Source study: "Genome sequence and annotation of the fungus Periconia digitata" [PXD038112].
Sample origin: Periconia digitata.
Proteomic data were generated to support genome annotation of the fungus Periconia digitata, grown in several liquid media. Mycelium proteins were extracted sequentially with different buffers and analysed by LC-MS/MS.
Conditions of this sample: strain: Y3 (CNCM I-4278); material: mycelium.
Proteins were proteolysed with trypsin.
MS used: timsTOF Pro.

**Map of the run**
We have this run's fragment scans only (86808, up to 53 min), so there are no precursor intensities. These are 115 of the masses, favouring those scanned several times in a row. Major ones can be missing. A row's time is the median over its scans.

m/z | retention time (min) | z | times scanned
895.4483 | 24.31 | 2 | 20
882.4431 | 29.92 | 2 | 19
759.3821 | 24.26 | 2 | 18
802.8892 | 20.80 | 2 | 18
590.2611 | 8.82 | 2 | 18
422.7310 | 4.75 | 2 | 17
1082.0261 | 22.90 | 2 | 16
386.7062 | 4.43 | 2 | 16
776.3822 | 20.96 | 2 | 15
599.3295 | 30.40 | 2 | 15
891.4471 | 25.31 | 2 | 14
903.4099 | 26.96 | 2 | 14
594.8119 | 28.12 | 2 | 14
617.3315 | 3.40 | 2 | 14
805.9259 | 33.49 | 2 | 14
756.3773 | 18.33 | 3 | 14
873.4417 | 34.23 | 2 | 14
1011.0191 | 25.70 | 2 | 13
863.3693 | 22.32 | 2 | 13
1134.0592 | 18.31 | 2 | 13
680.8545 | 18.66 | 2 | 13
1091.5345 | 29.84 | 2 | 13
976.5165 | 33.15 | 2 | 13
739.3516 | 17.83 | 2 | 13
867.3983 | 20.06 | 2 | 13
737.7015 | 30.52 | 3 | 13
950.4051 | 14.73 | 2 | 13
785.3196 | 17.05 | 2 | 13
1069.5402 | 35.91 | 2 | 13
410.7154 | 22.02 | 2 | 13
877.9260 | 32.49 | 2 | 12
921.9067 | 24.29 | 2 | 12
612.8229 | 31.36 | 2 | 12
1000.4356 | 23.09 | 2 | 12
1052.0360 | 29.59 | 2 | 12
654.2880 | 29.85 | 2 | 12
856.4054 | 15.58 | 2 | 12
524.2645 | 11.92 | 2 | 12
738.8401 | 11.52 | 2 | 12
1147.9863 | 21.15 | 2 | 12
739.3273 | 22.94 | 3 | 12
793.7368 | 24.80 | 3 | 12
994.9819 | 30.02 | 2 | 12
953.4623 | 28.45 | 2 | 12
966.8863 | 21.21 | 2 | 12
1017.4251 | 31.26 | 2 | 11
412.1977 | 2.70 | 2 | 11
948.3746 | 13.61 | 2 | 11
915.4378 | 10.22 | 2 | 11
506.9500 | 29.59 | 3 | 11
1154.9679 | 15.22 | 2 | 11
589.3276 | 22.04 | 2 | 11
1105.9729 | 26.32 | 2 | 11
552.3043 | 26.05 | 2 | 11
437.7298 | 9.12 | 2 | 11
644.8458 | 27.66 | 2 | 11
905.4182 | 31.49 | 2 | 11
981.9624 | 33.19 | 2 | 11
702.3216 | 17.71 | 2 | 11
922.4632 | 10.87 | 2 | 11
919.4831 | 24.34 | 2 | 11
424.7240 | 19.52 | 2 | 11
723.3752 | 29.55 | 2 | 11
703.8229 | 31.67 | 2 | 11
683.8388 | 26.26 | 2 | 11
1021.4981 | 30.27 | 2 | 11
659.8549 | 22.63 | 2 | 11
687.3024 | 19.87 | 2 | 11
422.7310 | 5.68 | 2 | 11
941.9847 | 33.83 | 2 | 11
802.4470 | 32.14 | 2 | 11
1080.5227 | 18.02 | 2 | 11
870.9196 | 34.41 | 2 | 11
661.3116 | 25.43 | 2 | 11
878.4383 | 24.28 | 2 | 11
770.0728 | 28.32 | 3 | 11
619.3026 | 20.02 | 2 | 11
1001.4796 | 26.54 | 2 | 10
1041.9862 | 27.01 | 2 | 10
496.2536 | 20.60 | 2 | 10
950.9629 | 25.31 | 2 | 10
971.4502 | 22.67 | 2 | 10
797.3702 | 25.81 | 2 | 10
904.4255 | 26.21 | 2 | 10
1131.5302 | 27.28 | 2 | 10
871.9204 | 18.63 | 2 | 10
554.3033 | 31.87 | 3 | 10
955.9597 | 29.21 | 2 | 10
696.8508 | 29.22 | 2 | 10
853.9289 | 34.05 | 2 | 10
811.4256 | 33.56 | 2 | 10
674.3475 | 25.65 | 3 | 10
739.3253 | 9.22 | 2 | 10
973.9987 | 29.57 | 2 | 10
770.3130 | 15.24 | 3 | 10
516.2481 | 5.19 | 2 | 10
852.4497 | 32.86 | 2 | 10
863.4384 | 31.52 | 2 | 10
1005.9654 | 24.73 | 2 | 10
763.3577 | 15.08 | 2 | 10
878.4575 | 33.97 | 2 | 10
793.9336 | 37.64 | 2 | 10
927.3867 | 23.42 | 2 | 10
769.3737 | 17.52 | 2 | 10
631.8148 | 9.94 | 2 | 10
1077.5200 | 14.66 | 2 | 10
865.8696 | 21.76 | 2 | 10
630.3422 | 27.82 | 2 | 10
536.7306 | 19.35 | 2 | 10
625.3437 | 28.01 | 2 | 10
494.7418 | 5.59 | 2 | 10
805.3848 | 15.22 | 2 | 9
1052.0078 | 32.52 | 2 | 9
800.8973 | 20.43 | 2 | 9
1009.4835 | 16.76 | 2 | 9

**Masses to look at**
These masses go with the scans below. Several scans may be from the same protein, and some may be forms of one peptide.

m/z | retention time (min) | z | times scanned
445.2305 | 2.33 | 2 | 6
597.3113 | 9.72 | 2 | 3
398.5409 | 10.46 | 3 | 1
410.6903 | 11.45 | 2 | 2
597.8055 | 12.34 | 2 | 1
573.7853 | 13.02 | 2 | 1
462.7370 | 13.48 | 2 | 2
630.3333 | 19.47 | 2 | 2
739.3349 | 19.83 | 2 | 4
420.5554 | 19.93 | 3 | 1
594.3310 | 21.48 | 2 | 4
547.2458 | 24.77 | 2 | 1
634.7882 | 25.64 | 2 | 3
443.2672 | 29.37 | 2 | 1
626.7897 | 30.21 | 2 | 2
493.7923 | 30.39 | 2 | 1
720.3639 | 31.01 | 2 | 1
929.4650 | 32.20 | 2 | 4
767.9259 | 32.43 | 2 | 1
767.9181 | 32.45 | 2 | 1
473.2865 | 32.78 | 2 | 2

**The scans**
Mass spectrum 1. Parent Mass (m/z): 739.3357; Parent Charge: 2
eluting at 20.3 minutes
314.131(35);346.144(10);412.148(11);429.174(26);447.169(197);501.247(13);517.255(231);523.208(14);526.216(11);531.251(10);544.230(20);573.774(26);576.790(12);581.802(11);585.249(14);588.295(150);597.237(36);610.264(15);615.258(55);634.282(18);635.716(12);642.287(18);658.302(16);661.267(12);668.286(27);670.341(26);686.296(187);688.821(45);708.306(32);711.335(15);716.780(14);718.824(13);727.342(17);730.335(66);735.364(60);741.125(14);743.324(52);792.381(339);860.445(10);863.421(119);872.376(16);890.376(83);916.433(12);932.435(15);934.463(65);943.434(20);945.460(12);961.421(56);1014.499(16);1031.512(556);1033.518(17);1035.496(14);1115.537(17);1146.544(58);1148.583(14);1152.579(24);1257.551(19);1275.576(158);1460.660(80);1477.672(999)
Labelled peaks:
517.255 → y5
588.295 → y6
735.364 → y7
792.381 → y8
863.421 → y9
934.463 → y10
1031.512 → y11
1146.544 → y12
573.774 → y12++
1275.576 → y13
688.821 → y14++
447.169 → b4
544.230 → b5
615.258 → b6
686.296 → b7
743.324 → b8
890.376 → b9
961.421 → b10
1014.499 → y11-NH3
1257.551 → y13-H2O
314.131 → b3-H2O
526.216 → b5-H2O
668.286 → b7-H2O
872.376 → b9-H2O
658.302 → a7
730.335 → precursor-H2O++
1477.672 → precursor
Top candidate: TTEDPAAGFAPDTGK
Assignment confidence: very high
Lower-ranked matches: none close

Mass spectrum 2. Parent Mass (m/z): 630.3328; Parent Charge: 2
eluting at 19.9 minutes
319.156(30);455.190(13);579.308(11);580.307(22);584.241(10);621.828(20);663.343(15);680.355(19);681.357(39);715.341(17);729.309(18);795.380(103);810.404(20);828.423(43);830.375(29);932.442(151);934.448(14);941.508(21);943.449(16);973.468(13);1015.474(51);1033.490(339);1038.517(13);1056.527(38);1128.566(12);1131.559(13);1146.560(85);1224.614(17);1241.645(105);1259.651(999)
Labelled peaks:
319.156 → y3
579.308 → y5
680.355 → y6
795.380 → y7
932.442 → y8
1033.490 → y9
1146.560 → y10
580.307 → b5
681.357 → b6
828.423 → b7
941.508 → b8
1056.527 → b9
1015.474 → y9-H2O
1128.566 → y10-H2O
663.343 → b6-H2O
810.404 → b7-H2O
1038.517 → b9-H2O
621.828 → precursor-NH3++
1259.651 → precursor
Top candidate: LLTHDTFIDGK
Assignment confidence: very high
Lower-ranked matches: none close

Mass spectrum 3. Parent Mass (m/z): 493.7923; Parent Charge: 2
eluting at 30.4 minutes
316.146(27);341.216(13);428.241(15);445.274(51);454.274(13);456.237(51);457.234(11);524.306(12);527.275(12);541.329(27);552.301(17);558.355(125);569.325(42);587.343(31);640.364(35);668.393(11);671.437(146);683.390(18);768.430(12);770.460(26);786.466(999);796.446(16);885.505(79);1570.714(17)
Labelled peaks:
445.274 → y4
558.355 → y5
671.437 → y6
786.466 → y7
316.146 → b3
428.241 → y4-NH3
541.329 → y5-NH3
524.306 → b5-H2O
341.216 → int(LLN)
456.237 → int(DLLN)
Top candidate: TVDLLNIAK
Assignment confidence: very high
Lower-ranked matches: none close

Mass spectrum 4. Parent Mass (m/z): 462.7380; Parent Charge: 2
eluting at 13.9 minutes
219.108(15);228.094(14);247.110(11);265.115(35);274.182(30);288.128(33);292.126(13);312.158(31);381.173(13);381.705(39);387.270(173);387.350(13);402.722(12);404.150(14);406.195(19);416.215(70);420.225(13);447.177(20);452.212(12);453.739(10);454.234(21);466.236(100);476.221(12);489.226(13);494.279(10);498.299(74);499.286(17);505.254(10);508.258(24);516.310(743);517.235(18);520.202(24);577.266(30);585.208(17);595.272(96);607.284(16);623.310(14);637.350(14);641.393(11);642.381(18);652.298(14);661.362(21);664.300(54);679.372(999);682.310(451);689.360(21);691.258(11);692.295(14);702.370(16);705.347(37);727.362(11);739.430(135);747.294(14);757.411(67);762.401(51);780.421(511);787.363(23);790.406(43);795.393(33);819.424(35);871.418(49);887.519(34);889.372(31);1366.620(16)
Labelled peaks:
274.182 → y2
387.270 → y3
516.310 → y4
679.372 → y5
780.421 → y6
498.299 → y4-H2O
499.286 → y4-NH3
661.362 → y5-H2O
762.401 → y6-H2O
381.705 → y6-H2O++
228.094 → b3-H2O
520.202 → b5-H2O
453.739 → precursor-H2O++
454.234 → precursor-NH3++
265.115 → int(TY)
406.195 → int(YEI)
Top candidate: GSTYEIVR
Assignment confidence: very high
Lower-ranked matches: none close

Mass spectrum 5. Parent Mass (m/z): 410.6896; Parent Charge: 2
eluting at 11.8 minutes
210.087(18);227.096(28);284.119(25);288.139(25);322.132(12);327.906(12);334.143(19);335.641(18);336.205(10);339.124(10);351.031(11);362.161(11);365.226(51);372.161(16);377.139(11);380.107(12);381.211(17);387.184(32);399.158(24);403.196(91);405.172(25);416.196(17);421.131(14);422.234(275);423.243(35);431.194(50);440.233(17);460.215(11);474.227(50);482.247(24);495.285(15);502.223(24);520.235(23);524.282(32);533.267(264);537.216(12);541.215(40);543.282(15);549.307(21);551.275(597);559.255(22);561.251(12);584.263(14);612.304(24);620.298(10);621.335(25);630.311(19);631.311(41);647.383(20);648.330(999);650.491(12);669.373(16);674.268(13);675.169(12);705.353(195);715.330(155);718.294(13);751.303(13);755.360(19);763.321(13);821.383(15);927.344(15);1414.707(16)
Labelled peaks:
422.234 → y4
551.275 → y5
648.330 → y6
705.353 → y7
674.268 → b7
533.267 → y5-H2O
630.311 → y6-H2O
631.311 → y6-NH3
284.119 → int(GPE)
405.172 → int(EGFA)
502.223 → int(PEGFA)
Top candidate: DGPEGFAK
Assignment confidence: very high
Lower-ranked matches: none close

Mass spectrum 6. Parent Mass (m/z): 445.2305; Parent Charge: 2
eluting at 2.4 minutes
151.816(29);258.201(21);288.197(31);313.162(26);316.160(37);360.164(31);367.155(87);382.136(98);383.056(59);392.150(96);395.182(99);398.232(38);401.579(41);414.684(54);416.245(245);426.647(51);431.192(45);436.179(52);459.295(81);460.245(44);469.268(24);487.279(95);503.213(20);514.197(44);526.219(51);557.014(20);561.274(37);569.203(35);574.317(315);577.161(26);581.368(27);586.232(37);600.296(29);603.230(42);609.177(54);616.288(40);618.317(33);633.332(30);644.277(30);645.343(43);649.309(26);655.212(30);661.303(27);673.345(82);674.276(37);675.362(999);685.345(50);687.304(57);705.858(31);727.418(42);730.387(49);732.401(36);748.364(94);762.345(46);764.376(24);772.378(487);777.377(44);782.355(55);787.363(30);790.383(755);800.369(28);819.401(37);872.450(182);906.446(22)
Labelled peaks:
416.245 → y4
487.279 → y5
574.317 → y6
675.362 → y7
790.383 → y8
398.232 → y4-H2O
469.268 → y5-H2O
772.378 → y8-H2O
Top candidate: VDTSAPATK
Assignment confidence: very high
Lower-ranked matches: none close

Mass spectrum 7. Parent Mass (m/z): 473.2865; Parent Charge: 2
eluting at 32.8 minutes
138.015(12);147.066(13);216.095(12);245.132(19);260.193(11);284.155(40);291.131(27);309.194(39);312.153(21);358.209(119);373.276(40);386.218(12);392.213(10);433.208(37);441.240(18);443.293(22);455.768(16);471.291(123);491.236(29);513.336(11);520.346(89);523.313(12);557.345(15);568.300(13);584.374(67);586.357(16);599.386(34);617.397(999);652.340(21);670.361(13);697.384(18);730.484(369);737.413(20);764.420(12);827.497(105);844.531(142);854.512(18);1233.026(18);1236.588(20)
Labelled peaks:
260.193 → y2
373.276 → y3
520.346 → y4
617.397 → y5
730.484 → y6
844.531 → y7
216.095 → b2
827.497 → y7-NH3
312.153 → b3-NH3
358.209 → int(IPF)
471.291 → int(IPFL)
Top candidate: TNIPFLLK
Assignment confidence: very high
Lower-ranked matches: none close

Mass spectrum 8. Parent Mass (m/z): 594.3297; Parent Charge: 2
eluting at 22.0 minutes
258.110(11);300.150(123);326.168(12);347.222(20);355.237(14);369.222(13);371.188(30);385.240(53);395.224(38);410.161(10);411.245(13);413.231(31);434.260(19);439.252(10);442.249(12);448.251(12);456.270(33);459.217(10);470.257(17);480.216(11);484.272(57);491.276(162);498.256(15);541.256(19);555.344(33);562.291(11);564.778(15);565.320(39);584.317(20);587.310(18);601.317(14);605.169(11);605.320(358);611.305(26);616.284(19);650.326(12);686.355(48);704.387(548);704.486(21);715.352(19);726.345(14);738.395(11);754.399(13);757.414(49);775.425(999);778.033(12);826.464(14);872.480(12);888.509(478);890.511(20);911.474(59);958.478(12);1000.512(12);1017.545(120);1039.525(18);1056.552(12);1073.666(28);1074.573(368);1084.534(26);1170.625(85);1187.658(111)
Labelled peaks:
347.222 → y3
434.260 → y4
491.276 → y5
605.320 → y6
704.387 → y7
775.425 → y8
888.509 → y9
1017.545 → y10
1074.573 → y11
300.150 → b3
413.231 → b4
484.272 → b5
754.399 → b8
587.310 → y6-H2O
757.414 → y8-H2O
1000.512 → y10-NH3
1056.552 → y11-H2O
395.224 → b4-H2O
565.320 → b6-H2O
385.240 → a4
1187.658 → precursor
371.188 → int(GELA)
Top candidate: LGELAVNGSSIK
Assignment confidence: very high
Lower-ranked matches: none close

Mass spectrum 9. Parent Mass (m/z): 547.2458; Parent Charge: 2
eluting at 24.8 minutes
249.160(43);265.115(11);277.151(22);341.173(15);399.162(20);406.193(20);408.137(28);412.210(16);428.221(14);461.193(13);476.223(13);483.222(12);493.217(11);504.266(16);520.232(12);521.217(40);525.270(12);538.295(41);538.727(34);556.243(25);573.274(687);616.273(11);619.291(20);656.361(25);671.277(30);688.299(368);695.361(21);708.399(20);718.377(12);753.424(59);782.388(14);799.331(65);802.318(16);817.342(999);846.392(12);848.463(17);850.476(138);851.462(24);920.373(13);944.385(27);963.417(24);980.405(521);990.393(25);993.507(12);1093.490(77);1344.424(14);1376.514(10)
Labelled peaks:
476.223 → y3
573.274 → y4
688.299 → y5
817.342 → y6
980.405 → y7
277.151 → b2
406.193 → b3
521.217 → b4
556.243 → y4-NH3
671.277 → y5-NH3
799.331 → y6-H2O
249.160 → a2
538.727 → precursor-NH3++
1093.490 → precursor
399.162 → int(DPW)
408.137 → int(YED)
Top candidate: LYEDPWDR
Assignment confidence: very high
Lower-ranked matches: none close

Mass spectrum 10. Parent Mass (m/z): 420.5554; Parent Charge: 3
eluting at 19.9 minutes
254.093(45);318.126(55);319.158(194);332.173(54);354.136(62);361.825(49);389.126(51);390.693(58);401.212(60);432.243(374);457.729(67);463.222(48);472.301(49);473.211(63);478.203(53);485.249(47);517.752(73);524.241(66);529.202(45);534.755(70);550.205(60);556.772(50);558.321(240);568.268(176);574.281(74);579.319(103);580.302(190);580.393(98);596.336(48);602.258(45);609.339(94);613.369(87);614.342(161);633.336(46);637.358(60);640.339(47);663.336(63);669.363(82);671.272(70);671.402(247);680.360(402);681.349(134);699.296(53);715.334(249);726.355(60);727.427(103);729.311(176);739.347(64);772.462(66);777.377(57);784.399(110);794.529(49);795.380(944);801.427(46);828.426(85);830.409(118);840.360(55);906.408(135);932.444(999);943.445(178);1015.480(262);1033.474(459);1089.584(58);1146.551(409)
Same neutral mass as scan 2, at another charge and at about the same time. Recurring here: scan 2's b7, y3, y5, y6, y7, y8, y9 and y10.
Labelled peaks:
319.158 → y3
432.243 → y4
579.319 → y5
680.360 → y6
795.380 → y7
932.444 → y8
1033.474 → y9
1146.551 → y10
580.302 → b5
681.349 → b6
828.426 → b7
777.377 → y7-H2O
457.729 → y8-H2O++
1015.480 → y9-H2O
663.336 → b6-H2O
332.173 → b6-H2O++
354.136 → int(THD)
Top candidate: LLTHDTFIDGK
Assignment confidence: very high
Lower-ranked matches: none close

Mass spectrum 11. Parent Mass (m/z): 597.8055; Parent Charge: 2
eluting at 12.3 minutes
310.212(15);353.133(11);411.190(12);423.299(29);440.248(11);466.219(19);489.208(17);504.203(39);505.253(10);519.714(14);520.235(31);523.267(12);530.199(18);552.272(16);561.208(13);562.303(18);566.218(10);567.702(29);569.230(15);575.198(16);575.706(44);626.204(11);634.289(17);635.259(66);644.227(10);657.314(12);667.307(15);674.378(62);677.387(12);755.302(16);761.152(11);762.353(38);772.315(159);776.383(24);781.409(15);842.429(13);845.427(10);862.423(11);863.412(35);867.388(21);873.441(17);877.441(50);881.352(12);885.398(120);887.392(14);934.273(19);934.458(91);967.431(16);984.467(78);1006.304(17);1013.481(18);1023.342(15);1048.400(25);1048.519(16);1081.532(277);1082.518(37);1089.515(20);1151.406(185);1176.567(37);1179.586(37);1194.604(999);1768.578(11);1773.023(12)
Labelled peaks:
520.235 → y5
635.259 → y6
772.315 → y7
885.398 → y8
984.467 → y9
1081.532 → y10
310.212 → b3
423.299 → b4
877.441 → b8
934.458 → b9
1048.519 → b10
755.302 → y7-NH3
867.388 → y8-H2O
967.431 → y9-NH3
1194.604 → precursor
Top candidate: IPVLHDSN[Deamidated]GNK
Assignment confidence: high
Lower-ranked matches: none close

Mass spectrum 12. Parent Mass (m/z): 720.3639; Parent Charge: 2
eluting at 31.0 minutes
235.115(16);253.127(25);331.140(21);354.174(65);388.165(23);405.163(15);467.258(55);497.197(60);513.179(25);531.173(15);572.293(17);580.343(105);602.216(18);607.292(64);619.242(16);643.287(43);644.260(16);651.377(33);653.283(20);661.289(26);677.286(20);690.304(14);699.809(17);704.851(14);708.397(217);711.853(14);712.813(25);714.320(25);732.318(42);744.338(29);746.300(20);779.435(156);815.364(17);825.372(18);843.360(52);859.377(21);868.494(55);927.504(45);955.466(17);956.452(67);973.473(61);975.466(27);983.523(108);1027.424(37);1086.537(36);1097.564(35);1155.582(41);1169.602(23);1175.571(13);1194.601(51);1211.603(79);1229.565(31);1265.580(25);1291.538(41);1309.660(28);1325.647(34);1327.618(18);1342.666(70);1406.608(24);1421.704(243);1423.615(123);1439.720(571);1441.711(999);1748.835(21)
Labelled peaks:
253.127 → y2
354.174 → y3
467.258 → y4
580.343 → y5
651.377 → y6
708.397 → y7
779.435 → y8
983.523 → y10
1097.564 → y11
1211.603 → y13
661.289 → b7
732.318 → b8
973.473 → b11
235.115 → y2-H2O
497.197 → b6-NH3
644.260 → b7-NH3
714.320 → b8-H2O
843.360 → b10-NH3
711.853 → precursor-NH3++
1439.720 → precursor
Top candidate: LDGGNGFAGAIITPH
Assignment confidence: very high
Lower-ranked matches: none close

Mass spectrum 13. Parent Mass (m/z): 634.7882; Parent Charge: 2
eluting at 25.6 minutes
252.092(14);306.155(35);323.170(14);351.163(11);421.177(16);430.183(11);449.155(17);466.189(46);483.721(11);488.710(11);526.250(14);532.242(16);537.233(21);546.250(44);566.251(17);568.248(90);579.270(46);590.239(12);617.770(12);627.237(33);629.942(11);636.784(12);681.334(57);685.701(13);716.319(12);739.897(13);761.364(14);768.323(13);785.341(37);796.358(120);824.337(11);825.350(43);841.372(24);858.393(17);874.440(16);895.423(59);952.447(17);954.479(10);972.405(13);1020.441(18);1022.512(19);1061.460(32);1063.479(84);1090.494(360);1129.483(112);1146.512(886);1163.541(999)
Labelled peaks:
825.350 → y6
874.440 → y7-CH4SO
Top candidate: GC[Carbamidomethyl]LIM[Oxidation]DTTWR
Assignment confidence: low
Lower-ranked matches: none close

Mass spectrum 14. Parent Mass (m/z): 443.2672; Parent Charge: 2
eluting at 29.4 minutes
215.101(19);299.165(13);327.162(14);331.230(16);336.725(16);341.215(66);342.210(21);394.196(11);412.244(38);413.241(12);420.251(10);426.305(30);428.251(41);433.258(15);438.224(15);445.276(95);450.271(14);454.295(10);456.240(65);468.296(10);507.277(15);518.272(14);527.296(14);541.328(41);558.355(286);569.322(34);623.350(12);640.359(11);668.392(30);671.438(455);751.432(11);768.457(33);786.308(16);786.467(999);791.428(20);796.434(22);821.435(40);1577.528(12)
Against scan 3, the neutral mass is about 101.05 Da lighter. Shared peaks include that scan's y4, y5, y6 and y7. Moved by the same mass: scan 3's b3 to 215.101 (b2 here).
Labelled peaks:
331.230 → y3
445.276 → y4
558.355 → y5
671.438 → y6
786.467 → y7
215.101 → b2
668.392 → b6
428.251 → y4-NH3
541.328 → y5-NH3
768.457 → y7-H2O
341.215 → int(LLN)
454.295 → int(LLNI)
456.240 → int(DLLN)
Top candidate: VDLLNIAK
Assignment confidence: very high
Lower-ranked matches: none close

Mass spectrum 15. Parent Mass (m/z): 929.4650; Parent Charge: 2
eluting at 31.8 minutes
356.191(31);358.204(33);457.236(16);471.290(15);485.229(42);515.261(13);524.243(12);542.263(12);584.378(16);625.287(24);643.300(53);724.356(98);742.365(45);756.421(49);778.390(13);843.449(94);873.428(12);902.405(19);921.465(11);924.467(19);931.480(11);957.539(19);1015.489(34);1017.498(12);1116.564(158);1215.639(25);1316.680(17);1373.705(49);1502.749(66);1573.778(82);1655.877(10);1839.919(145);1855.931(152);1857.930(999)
Labelled peaks:
358.204 → y3
471.290 → y4
584.378 → y5
756.421 → y7
843.449 → y8
1116.564 → y10
1215.639 → y11
1316.680 → y12
1373.705 → y13
1502.749 → y14
1573.778 → y15
356.191 → b5
485.229 → b6
542.263 → b7
643.300 → b8
742.365 → b9
902.405 → b10
1015.489 → b11
778.390 → y15-H2O++
524.243 → b7-H2O
625.287 → b8-H2O
724.356 → b9-H2O
457.236 → a6
1857.930 → precursor
Top candidate: AGGVAEGTVC[Carbamidomethyl]ISGDLLNPK
Assignment confidence: very high
Lower-ranked matches: none close

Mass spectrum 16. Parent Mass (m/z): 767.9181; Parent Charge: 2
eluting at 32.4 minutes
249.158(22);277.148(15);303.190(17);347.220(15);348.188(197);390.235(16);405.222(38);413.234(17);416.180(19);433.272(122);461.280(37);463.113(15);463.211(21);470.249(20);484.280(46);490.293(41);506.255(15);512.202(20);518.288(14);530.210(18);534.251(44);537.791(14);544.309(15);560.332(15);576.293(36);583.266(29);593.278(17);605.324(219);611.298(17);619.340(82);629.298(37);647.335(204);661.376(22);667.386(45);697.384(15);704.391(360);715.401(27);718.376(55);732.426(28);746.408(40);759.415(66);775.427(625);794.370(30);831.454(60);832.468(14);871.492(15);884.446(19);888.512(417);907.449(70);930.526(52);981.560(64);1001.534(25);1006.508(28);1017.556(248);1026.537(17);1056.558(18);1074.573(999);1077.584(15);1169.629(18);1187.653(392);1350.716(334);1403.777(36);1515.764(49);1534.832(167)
Relative to scan 8, this peptide measures about 347.18 Da heavier. The peaks in common include that scan's y6, y7, y8, y9, y10 and y11. Shifted by that mass: scan 8's b3 to 647.335 (b6 here), b5 to 831.454 (b8 here).
Labelled peaks:
605.324 → y6
704.391 → y7
775.427 → y8
888.512 → y9
1017.556 → y10
1074.573 → y11
537.791 → y11++
1187.653 → y12
1350.716 → y13
348.188 → b3
461.280 → b4
518.288 → b5
647.335 → b6
831.454 → b8
930.526 → b9
871.492 → y9-NH3
1056.558 → y11-H2O
619.340 → a6
759.415 → precursor-NH3++
1534.832 → precursor
413.234 → int(LGEL)
Top candidate: LAYLGELAVNGSSIK
Assignment confidence: very high
Lower-ranked matches: none close

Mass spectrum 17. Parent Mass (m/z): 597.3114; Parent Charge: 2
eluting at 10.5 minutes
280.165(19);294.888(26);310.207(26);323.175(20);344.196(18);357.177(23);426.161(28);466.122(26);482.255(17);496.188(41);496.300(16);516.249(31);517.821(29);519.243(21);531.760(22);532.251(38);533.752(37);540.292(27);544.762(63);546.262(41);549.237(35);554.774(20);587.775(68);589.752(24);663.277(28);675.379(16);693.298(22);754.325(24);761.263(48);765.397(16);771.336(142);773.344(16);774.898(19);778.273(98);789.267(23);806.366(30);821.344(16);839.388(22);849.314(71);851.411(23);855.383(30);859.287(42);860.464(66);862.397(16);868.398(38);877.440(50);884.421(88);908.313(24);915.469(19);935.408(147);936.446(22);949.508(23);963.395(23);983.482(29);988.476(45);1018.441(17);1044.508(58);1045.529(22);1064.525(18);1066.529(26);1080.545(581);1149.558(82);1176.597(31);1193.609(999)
Relative to scan 11, this peptide measures about 0.99 Da lighter. The peaks in common include that scan's b3. Moved by the same mass: scan 11's y5 to 519.243, y7 to 771.336, y8 to 884.421, y9 to 983.482, y10 to 1080.545.
Labelled peaks:
519.243 → y5
771.336 → y7
884.421 → y8
983.482 → y9
1080.545 → y10
310.207 → b3
675.379 → b6
754.325 → y7-NH3
531.760 → y10-H2O++
532.251 → y10-NH3++
915.469 → b9-H2O
Top candidate: IPVLHDSNGNK
Assignment confidence: very high
Lower-ranked matches: none close

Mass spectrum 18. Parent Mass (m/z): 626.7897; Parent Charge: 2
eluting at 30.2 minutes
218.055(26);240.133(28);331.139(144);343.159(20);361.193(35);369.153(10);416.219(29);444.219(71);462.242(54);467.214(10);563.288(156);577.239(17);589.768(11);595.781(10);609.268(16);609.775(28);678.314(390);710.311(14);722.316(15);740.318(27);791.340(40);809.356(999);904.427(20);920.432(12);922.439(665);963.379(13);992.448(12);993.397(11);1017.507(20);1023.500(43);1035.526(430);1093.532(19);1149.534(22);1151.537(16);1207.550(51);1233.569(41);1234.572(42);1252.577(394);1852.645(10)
Labelled peaks:
361.193 → y2
462.242 → y3
563.288 → y4
678.314 → y5
809.356 → y6
922.439 → y7
1035.526 → y8
218.055 → b2
331.139 → b3
444.219 → b4
791.340 → b7
904.427 → y7-H2O
1017.507 → y8-H2O
589.768 → y9-NH3++
1252.577 → precursor
Top candidate: GC[Carbamidomethyl]LIMDTTWR
Assignment confidence: very high
Lower-ranked matches: none close

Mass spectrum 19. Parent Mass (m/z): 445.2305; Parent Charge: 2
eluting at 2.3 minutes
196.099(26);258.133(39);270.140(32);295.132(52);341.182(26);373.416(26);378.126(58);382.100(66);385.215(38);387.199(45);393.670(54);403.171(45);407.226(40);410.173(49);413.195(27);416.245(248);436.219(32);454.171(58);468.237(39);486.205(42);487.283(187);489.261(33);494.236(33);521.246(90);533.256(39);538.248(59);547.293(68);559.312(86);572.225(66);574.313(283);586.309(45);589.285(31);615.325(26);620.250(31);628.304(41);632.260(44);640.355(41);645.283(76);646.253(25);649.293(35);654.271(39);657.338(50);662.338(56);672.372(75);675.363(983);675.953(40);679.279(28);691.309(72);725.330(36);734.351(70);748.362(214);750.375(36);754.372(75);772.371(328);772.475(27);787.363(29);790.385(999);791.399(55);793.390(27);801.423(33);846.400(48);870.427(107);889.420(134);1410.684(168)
Same precursor as scan 6 and at about the same time. The peaks in common include that scan's y4, y5, y6, y7 and y8.
Labelled peaks:
416.245 → y4
487.283 → y5
574.313 → y6
675.363 → y7
790.385 → y8
772.371 → y8-H2O
725.330 → b8-H2O
270.140 → int(PAT)
Top candidate: VDTSAPATK
Assignment confidence: very high
Lower-ranked matches: none close

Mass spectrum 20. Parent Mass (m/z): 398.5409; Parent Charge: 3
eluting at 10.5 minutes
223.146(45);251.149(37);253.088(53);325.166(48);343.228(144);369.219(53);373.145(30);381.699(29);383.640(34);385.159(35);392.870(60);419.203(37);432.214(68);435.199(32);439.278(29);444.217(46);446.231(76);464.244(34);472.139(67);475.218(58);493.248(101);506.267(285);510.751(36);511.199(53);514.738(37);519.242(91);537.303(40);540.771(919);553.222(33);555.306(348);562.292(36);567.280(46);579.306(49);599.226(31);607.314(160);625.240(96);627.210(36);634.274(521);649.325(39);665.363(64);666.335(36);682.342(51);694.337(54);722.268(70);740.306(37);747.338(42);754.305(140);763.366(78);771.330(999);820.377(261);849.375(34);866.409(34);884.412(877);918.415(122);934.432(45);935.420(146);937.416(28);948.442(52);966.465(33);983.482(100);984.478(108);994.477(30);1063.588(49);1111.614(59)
Same neutral mass as scan 17, at another charge and at about the same time. Shared peaks include scan 17's y5, y7, y8 and y9.
Labelled peaks:
432.214 → y4
519.242 → y5
634.274 → y6
771.330 → y7
884.412 → y8
983.482 → y9
540.771 → y10++
754.305 → y7-NH3
866.409 → y8-H2O
966.465 → y9-NH3
392.870 → precursor-NH3+++
251.149 → int(LH)
253.088 → int(HD)
373.145 → int(SNGN)
562.292 → int(PVLHD)
649.325 → int(PVLHDS)
984.478 → y9 iso1
Top candidate: IPVLHDSNGNK
Assignment confidence: very high
Lower-ranked matches: none close

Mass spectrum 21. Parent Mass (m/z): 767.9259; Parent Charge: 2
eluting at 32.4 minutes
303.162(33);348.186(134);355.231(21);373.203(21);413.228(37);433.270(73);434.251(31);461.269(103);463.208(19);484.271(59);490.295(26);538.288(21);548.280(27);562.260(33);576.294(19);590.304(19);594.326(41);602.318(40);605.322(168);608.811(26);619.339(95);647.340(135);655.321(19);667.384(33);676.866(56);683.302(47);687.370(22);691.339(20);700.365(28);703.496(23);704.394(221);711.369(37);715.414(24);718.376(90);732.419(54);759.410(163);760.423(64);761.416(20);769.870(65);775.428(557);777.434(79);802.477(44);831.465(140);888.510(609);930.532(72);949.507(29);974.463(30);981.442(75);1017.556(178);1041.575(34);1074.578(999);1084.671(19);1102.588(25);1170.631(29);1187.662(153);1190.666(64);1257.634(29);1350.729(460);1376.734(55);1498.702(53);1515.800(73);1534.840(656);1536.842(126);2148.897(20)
The same precursor as scan 16 and at about the same time. Recurring here: that scan's y6, y7, y8, y9, y10, y11, y12 and y13.
Labelled peaks:
605.322 → y6
704.394 → y7
775.428 → y8
888.510 → y9
1017.556 → y10
1074.578 → y11
1187.662 → y12
594.326 → y12++
1350.729 → y13
348.186 → b3
461.269 → b4
647.340 → b6
760.423 → b7
831.465 → b8
930.532 → b9
687.370 → y7-NH3
1170.631 → b12-H2O
1257.634 → b13-H2O
759.410 → precursor-NH3++
1534.840 → precursor
Top candidate: LAYLGELAVNGSSIK
Assignment confidence: very high
Lower-ranked matches: none close

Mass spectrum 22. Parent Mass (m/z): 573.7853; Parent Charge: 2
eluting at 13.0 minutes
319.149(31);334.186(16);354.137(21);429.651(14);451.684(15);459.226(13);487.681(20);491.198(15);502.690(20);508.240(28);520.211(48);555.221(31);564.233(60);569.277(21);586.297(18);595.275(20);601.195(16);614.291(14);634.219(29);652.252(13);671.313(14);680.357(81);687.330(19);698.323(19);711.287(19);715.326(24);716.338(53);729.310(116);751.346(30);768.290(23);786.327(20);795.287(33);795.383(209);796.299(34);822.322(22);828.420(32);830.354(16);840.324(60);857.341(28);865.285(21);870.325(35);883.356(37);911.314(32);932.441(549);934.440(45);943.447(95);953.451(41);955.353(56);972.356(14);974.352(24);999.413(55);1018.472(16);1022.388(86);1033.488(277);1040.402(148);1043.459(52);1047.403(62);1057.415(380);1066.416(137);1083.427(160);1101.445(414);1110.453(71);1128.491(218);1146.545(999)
Compared with scan 10, this peptide measures about 113.09 Da lighter. Recurring here: scan 10's y6, y7, y8 and y9.
Labelled peaks:
680.357 → y6
795.383 → y7
932.441 → y8
1033.488 → y9
828.420 → b7
943.447 → b8
508.240 → y9-H2O++
334.186 → b3-H2O
354.137 → int(THD)
Top candidate: LTHDTFIDGK
Assignment confidence: very high
Lower-ranked matches: none close

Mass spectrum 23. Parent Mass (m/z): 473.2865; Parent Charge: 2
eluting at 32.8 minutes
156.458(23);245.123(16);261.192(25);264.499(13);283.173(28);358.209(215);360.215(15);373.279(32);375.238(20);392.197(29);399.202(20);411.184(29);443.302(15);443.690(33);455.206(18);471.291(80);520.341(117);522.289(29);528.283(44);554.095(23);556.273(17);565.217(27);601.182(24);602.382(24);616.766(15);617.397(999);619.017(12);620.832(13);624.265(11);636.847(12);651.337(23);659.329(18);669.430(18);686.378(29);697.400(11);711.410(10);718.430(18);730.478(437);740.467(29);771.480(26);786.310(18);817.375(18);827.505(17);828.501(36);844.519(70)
Same precursor as scan 7 and at about the same time. Shared peaks include that scan's y3, y4, y5, y6 and y7.
Labelled peaks:
373.279 → y3
520.341 → y4
617.397 → y5
730.478 → y6
844.519 → y7
686.378 → b6
827.505 → y7-NH3
556.273 → b5-NH3
358.209 → int(IPF)
471.291 → int(IPFL)
Top candidate: TNIPFLLK
Assignment confidence: very high
Lower-ranked matches: none close

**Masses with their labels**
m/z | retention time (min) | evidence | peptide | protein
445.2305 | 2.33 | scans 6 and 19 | VDTSAPATK | Pyruvate carboxylase (A0A9W4UVI6)
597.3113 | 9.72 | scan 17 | IPVLHDSNGNK | Pyruvate carboxylase (A0A9W4UVI6)
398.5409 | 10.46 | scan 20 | IPVLHDSNGNK | Pyruvate carboxylase (A0A9W4UVI6)
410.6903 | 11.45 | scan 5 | DGPEGFAK | Pyruvate carboxylase (A0A9W4UVI6)
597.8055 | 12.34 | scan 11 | IPVLHDSN[Deamidated]GNK | Pyruvate carboxylase (A0A9W4UVI6)
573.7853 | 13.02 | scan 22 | LTHDTFIDGK | Pyruvate carboxylase (A0A9W4UVI6)
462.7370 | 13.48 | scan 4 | GSTYEIVR | Pyruvate carboxylase (A0A9W4UVI6)
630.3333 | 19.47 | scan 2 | LLTHDTFIDGK | Pyruvate carboxylase (A0A9W4UVI6)
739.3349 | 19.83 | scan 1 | TTEDPAAGFAPDTGK | Pyruvate carboxylase (A0A9W4UVI6)
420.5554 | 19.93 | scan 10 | LLTHDTFIDGK | Pyruvate carboxylase (A0A9W4UVI6)
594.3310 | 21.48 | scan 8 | LGELAVNGSSIK | Pyruvate carboxylase (A0A9W4UVI6)
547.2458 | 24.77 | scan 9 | LYEDPWDR | Pyruvate carboxylase (A0A9W4UVI6)
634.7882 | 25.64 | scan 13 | GC[Carbamidomethyl]LIM[Oxidation]DTTWR (uncertain) | Pyruvate carboxylase (A0A9W4UVI6), if the peptide is right
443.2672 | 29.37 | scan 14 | VDLLNIAK | Pyruvate carboxylase (A0A9W4UVI6)
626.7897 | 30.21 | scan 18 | GC[Carbamidomethyl]LIMDTTWR | Pyruvate carboxylase (A0A9W4UVI6)
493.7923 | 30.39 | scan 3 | TVDLLNIAK | Pyruvate carboxylase (A0A9W4UVI6)
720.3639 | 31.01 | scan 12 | LDGGNGFAGAIITPH | Pyruvate carboxylase (A0A9W4UVI6)
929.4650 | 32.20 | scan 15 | AGGVAEGTVC[Carbamidomethyl]ISGDLLNPK | Pyruvate carboxylase (A0A9W4UVI6)
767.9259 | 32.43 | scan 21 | LAYLGELAVNGSSIK | Pyruvate carboxylase (A0A9W4UVI6)
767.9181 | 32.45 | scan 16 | LAYLGELAVNGSSIK | Pyruvate carboxylase (A0A9W4UVI6)
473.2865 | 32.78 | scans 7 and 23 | TNIPFLLK | Pyruvate carboxylase (A0A9W4UVI6)

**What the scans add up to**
- Scans 1, 2, 3, 4, 5, 6, 7, 8, 9, 10, 11, 12, 14, 15, 16, 17, 18, 19, 20, 21, 22 and 23: 16 peptides of Pyruvate carboxylase (PDIGIT_LOCUS14674, A0A9W4UVI6). These scans cover residues 392-406, 420-434, 446-453, 470-488, 514-528, 542-561, 570-577, 584-593, 606-614, 641-648 and 718-736 of its 1198 residues. Scan 13 may belong here too.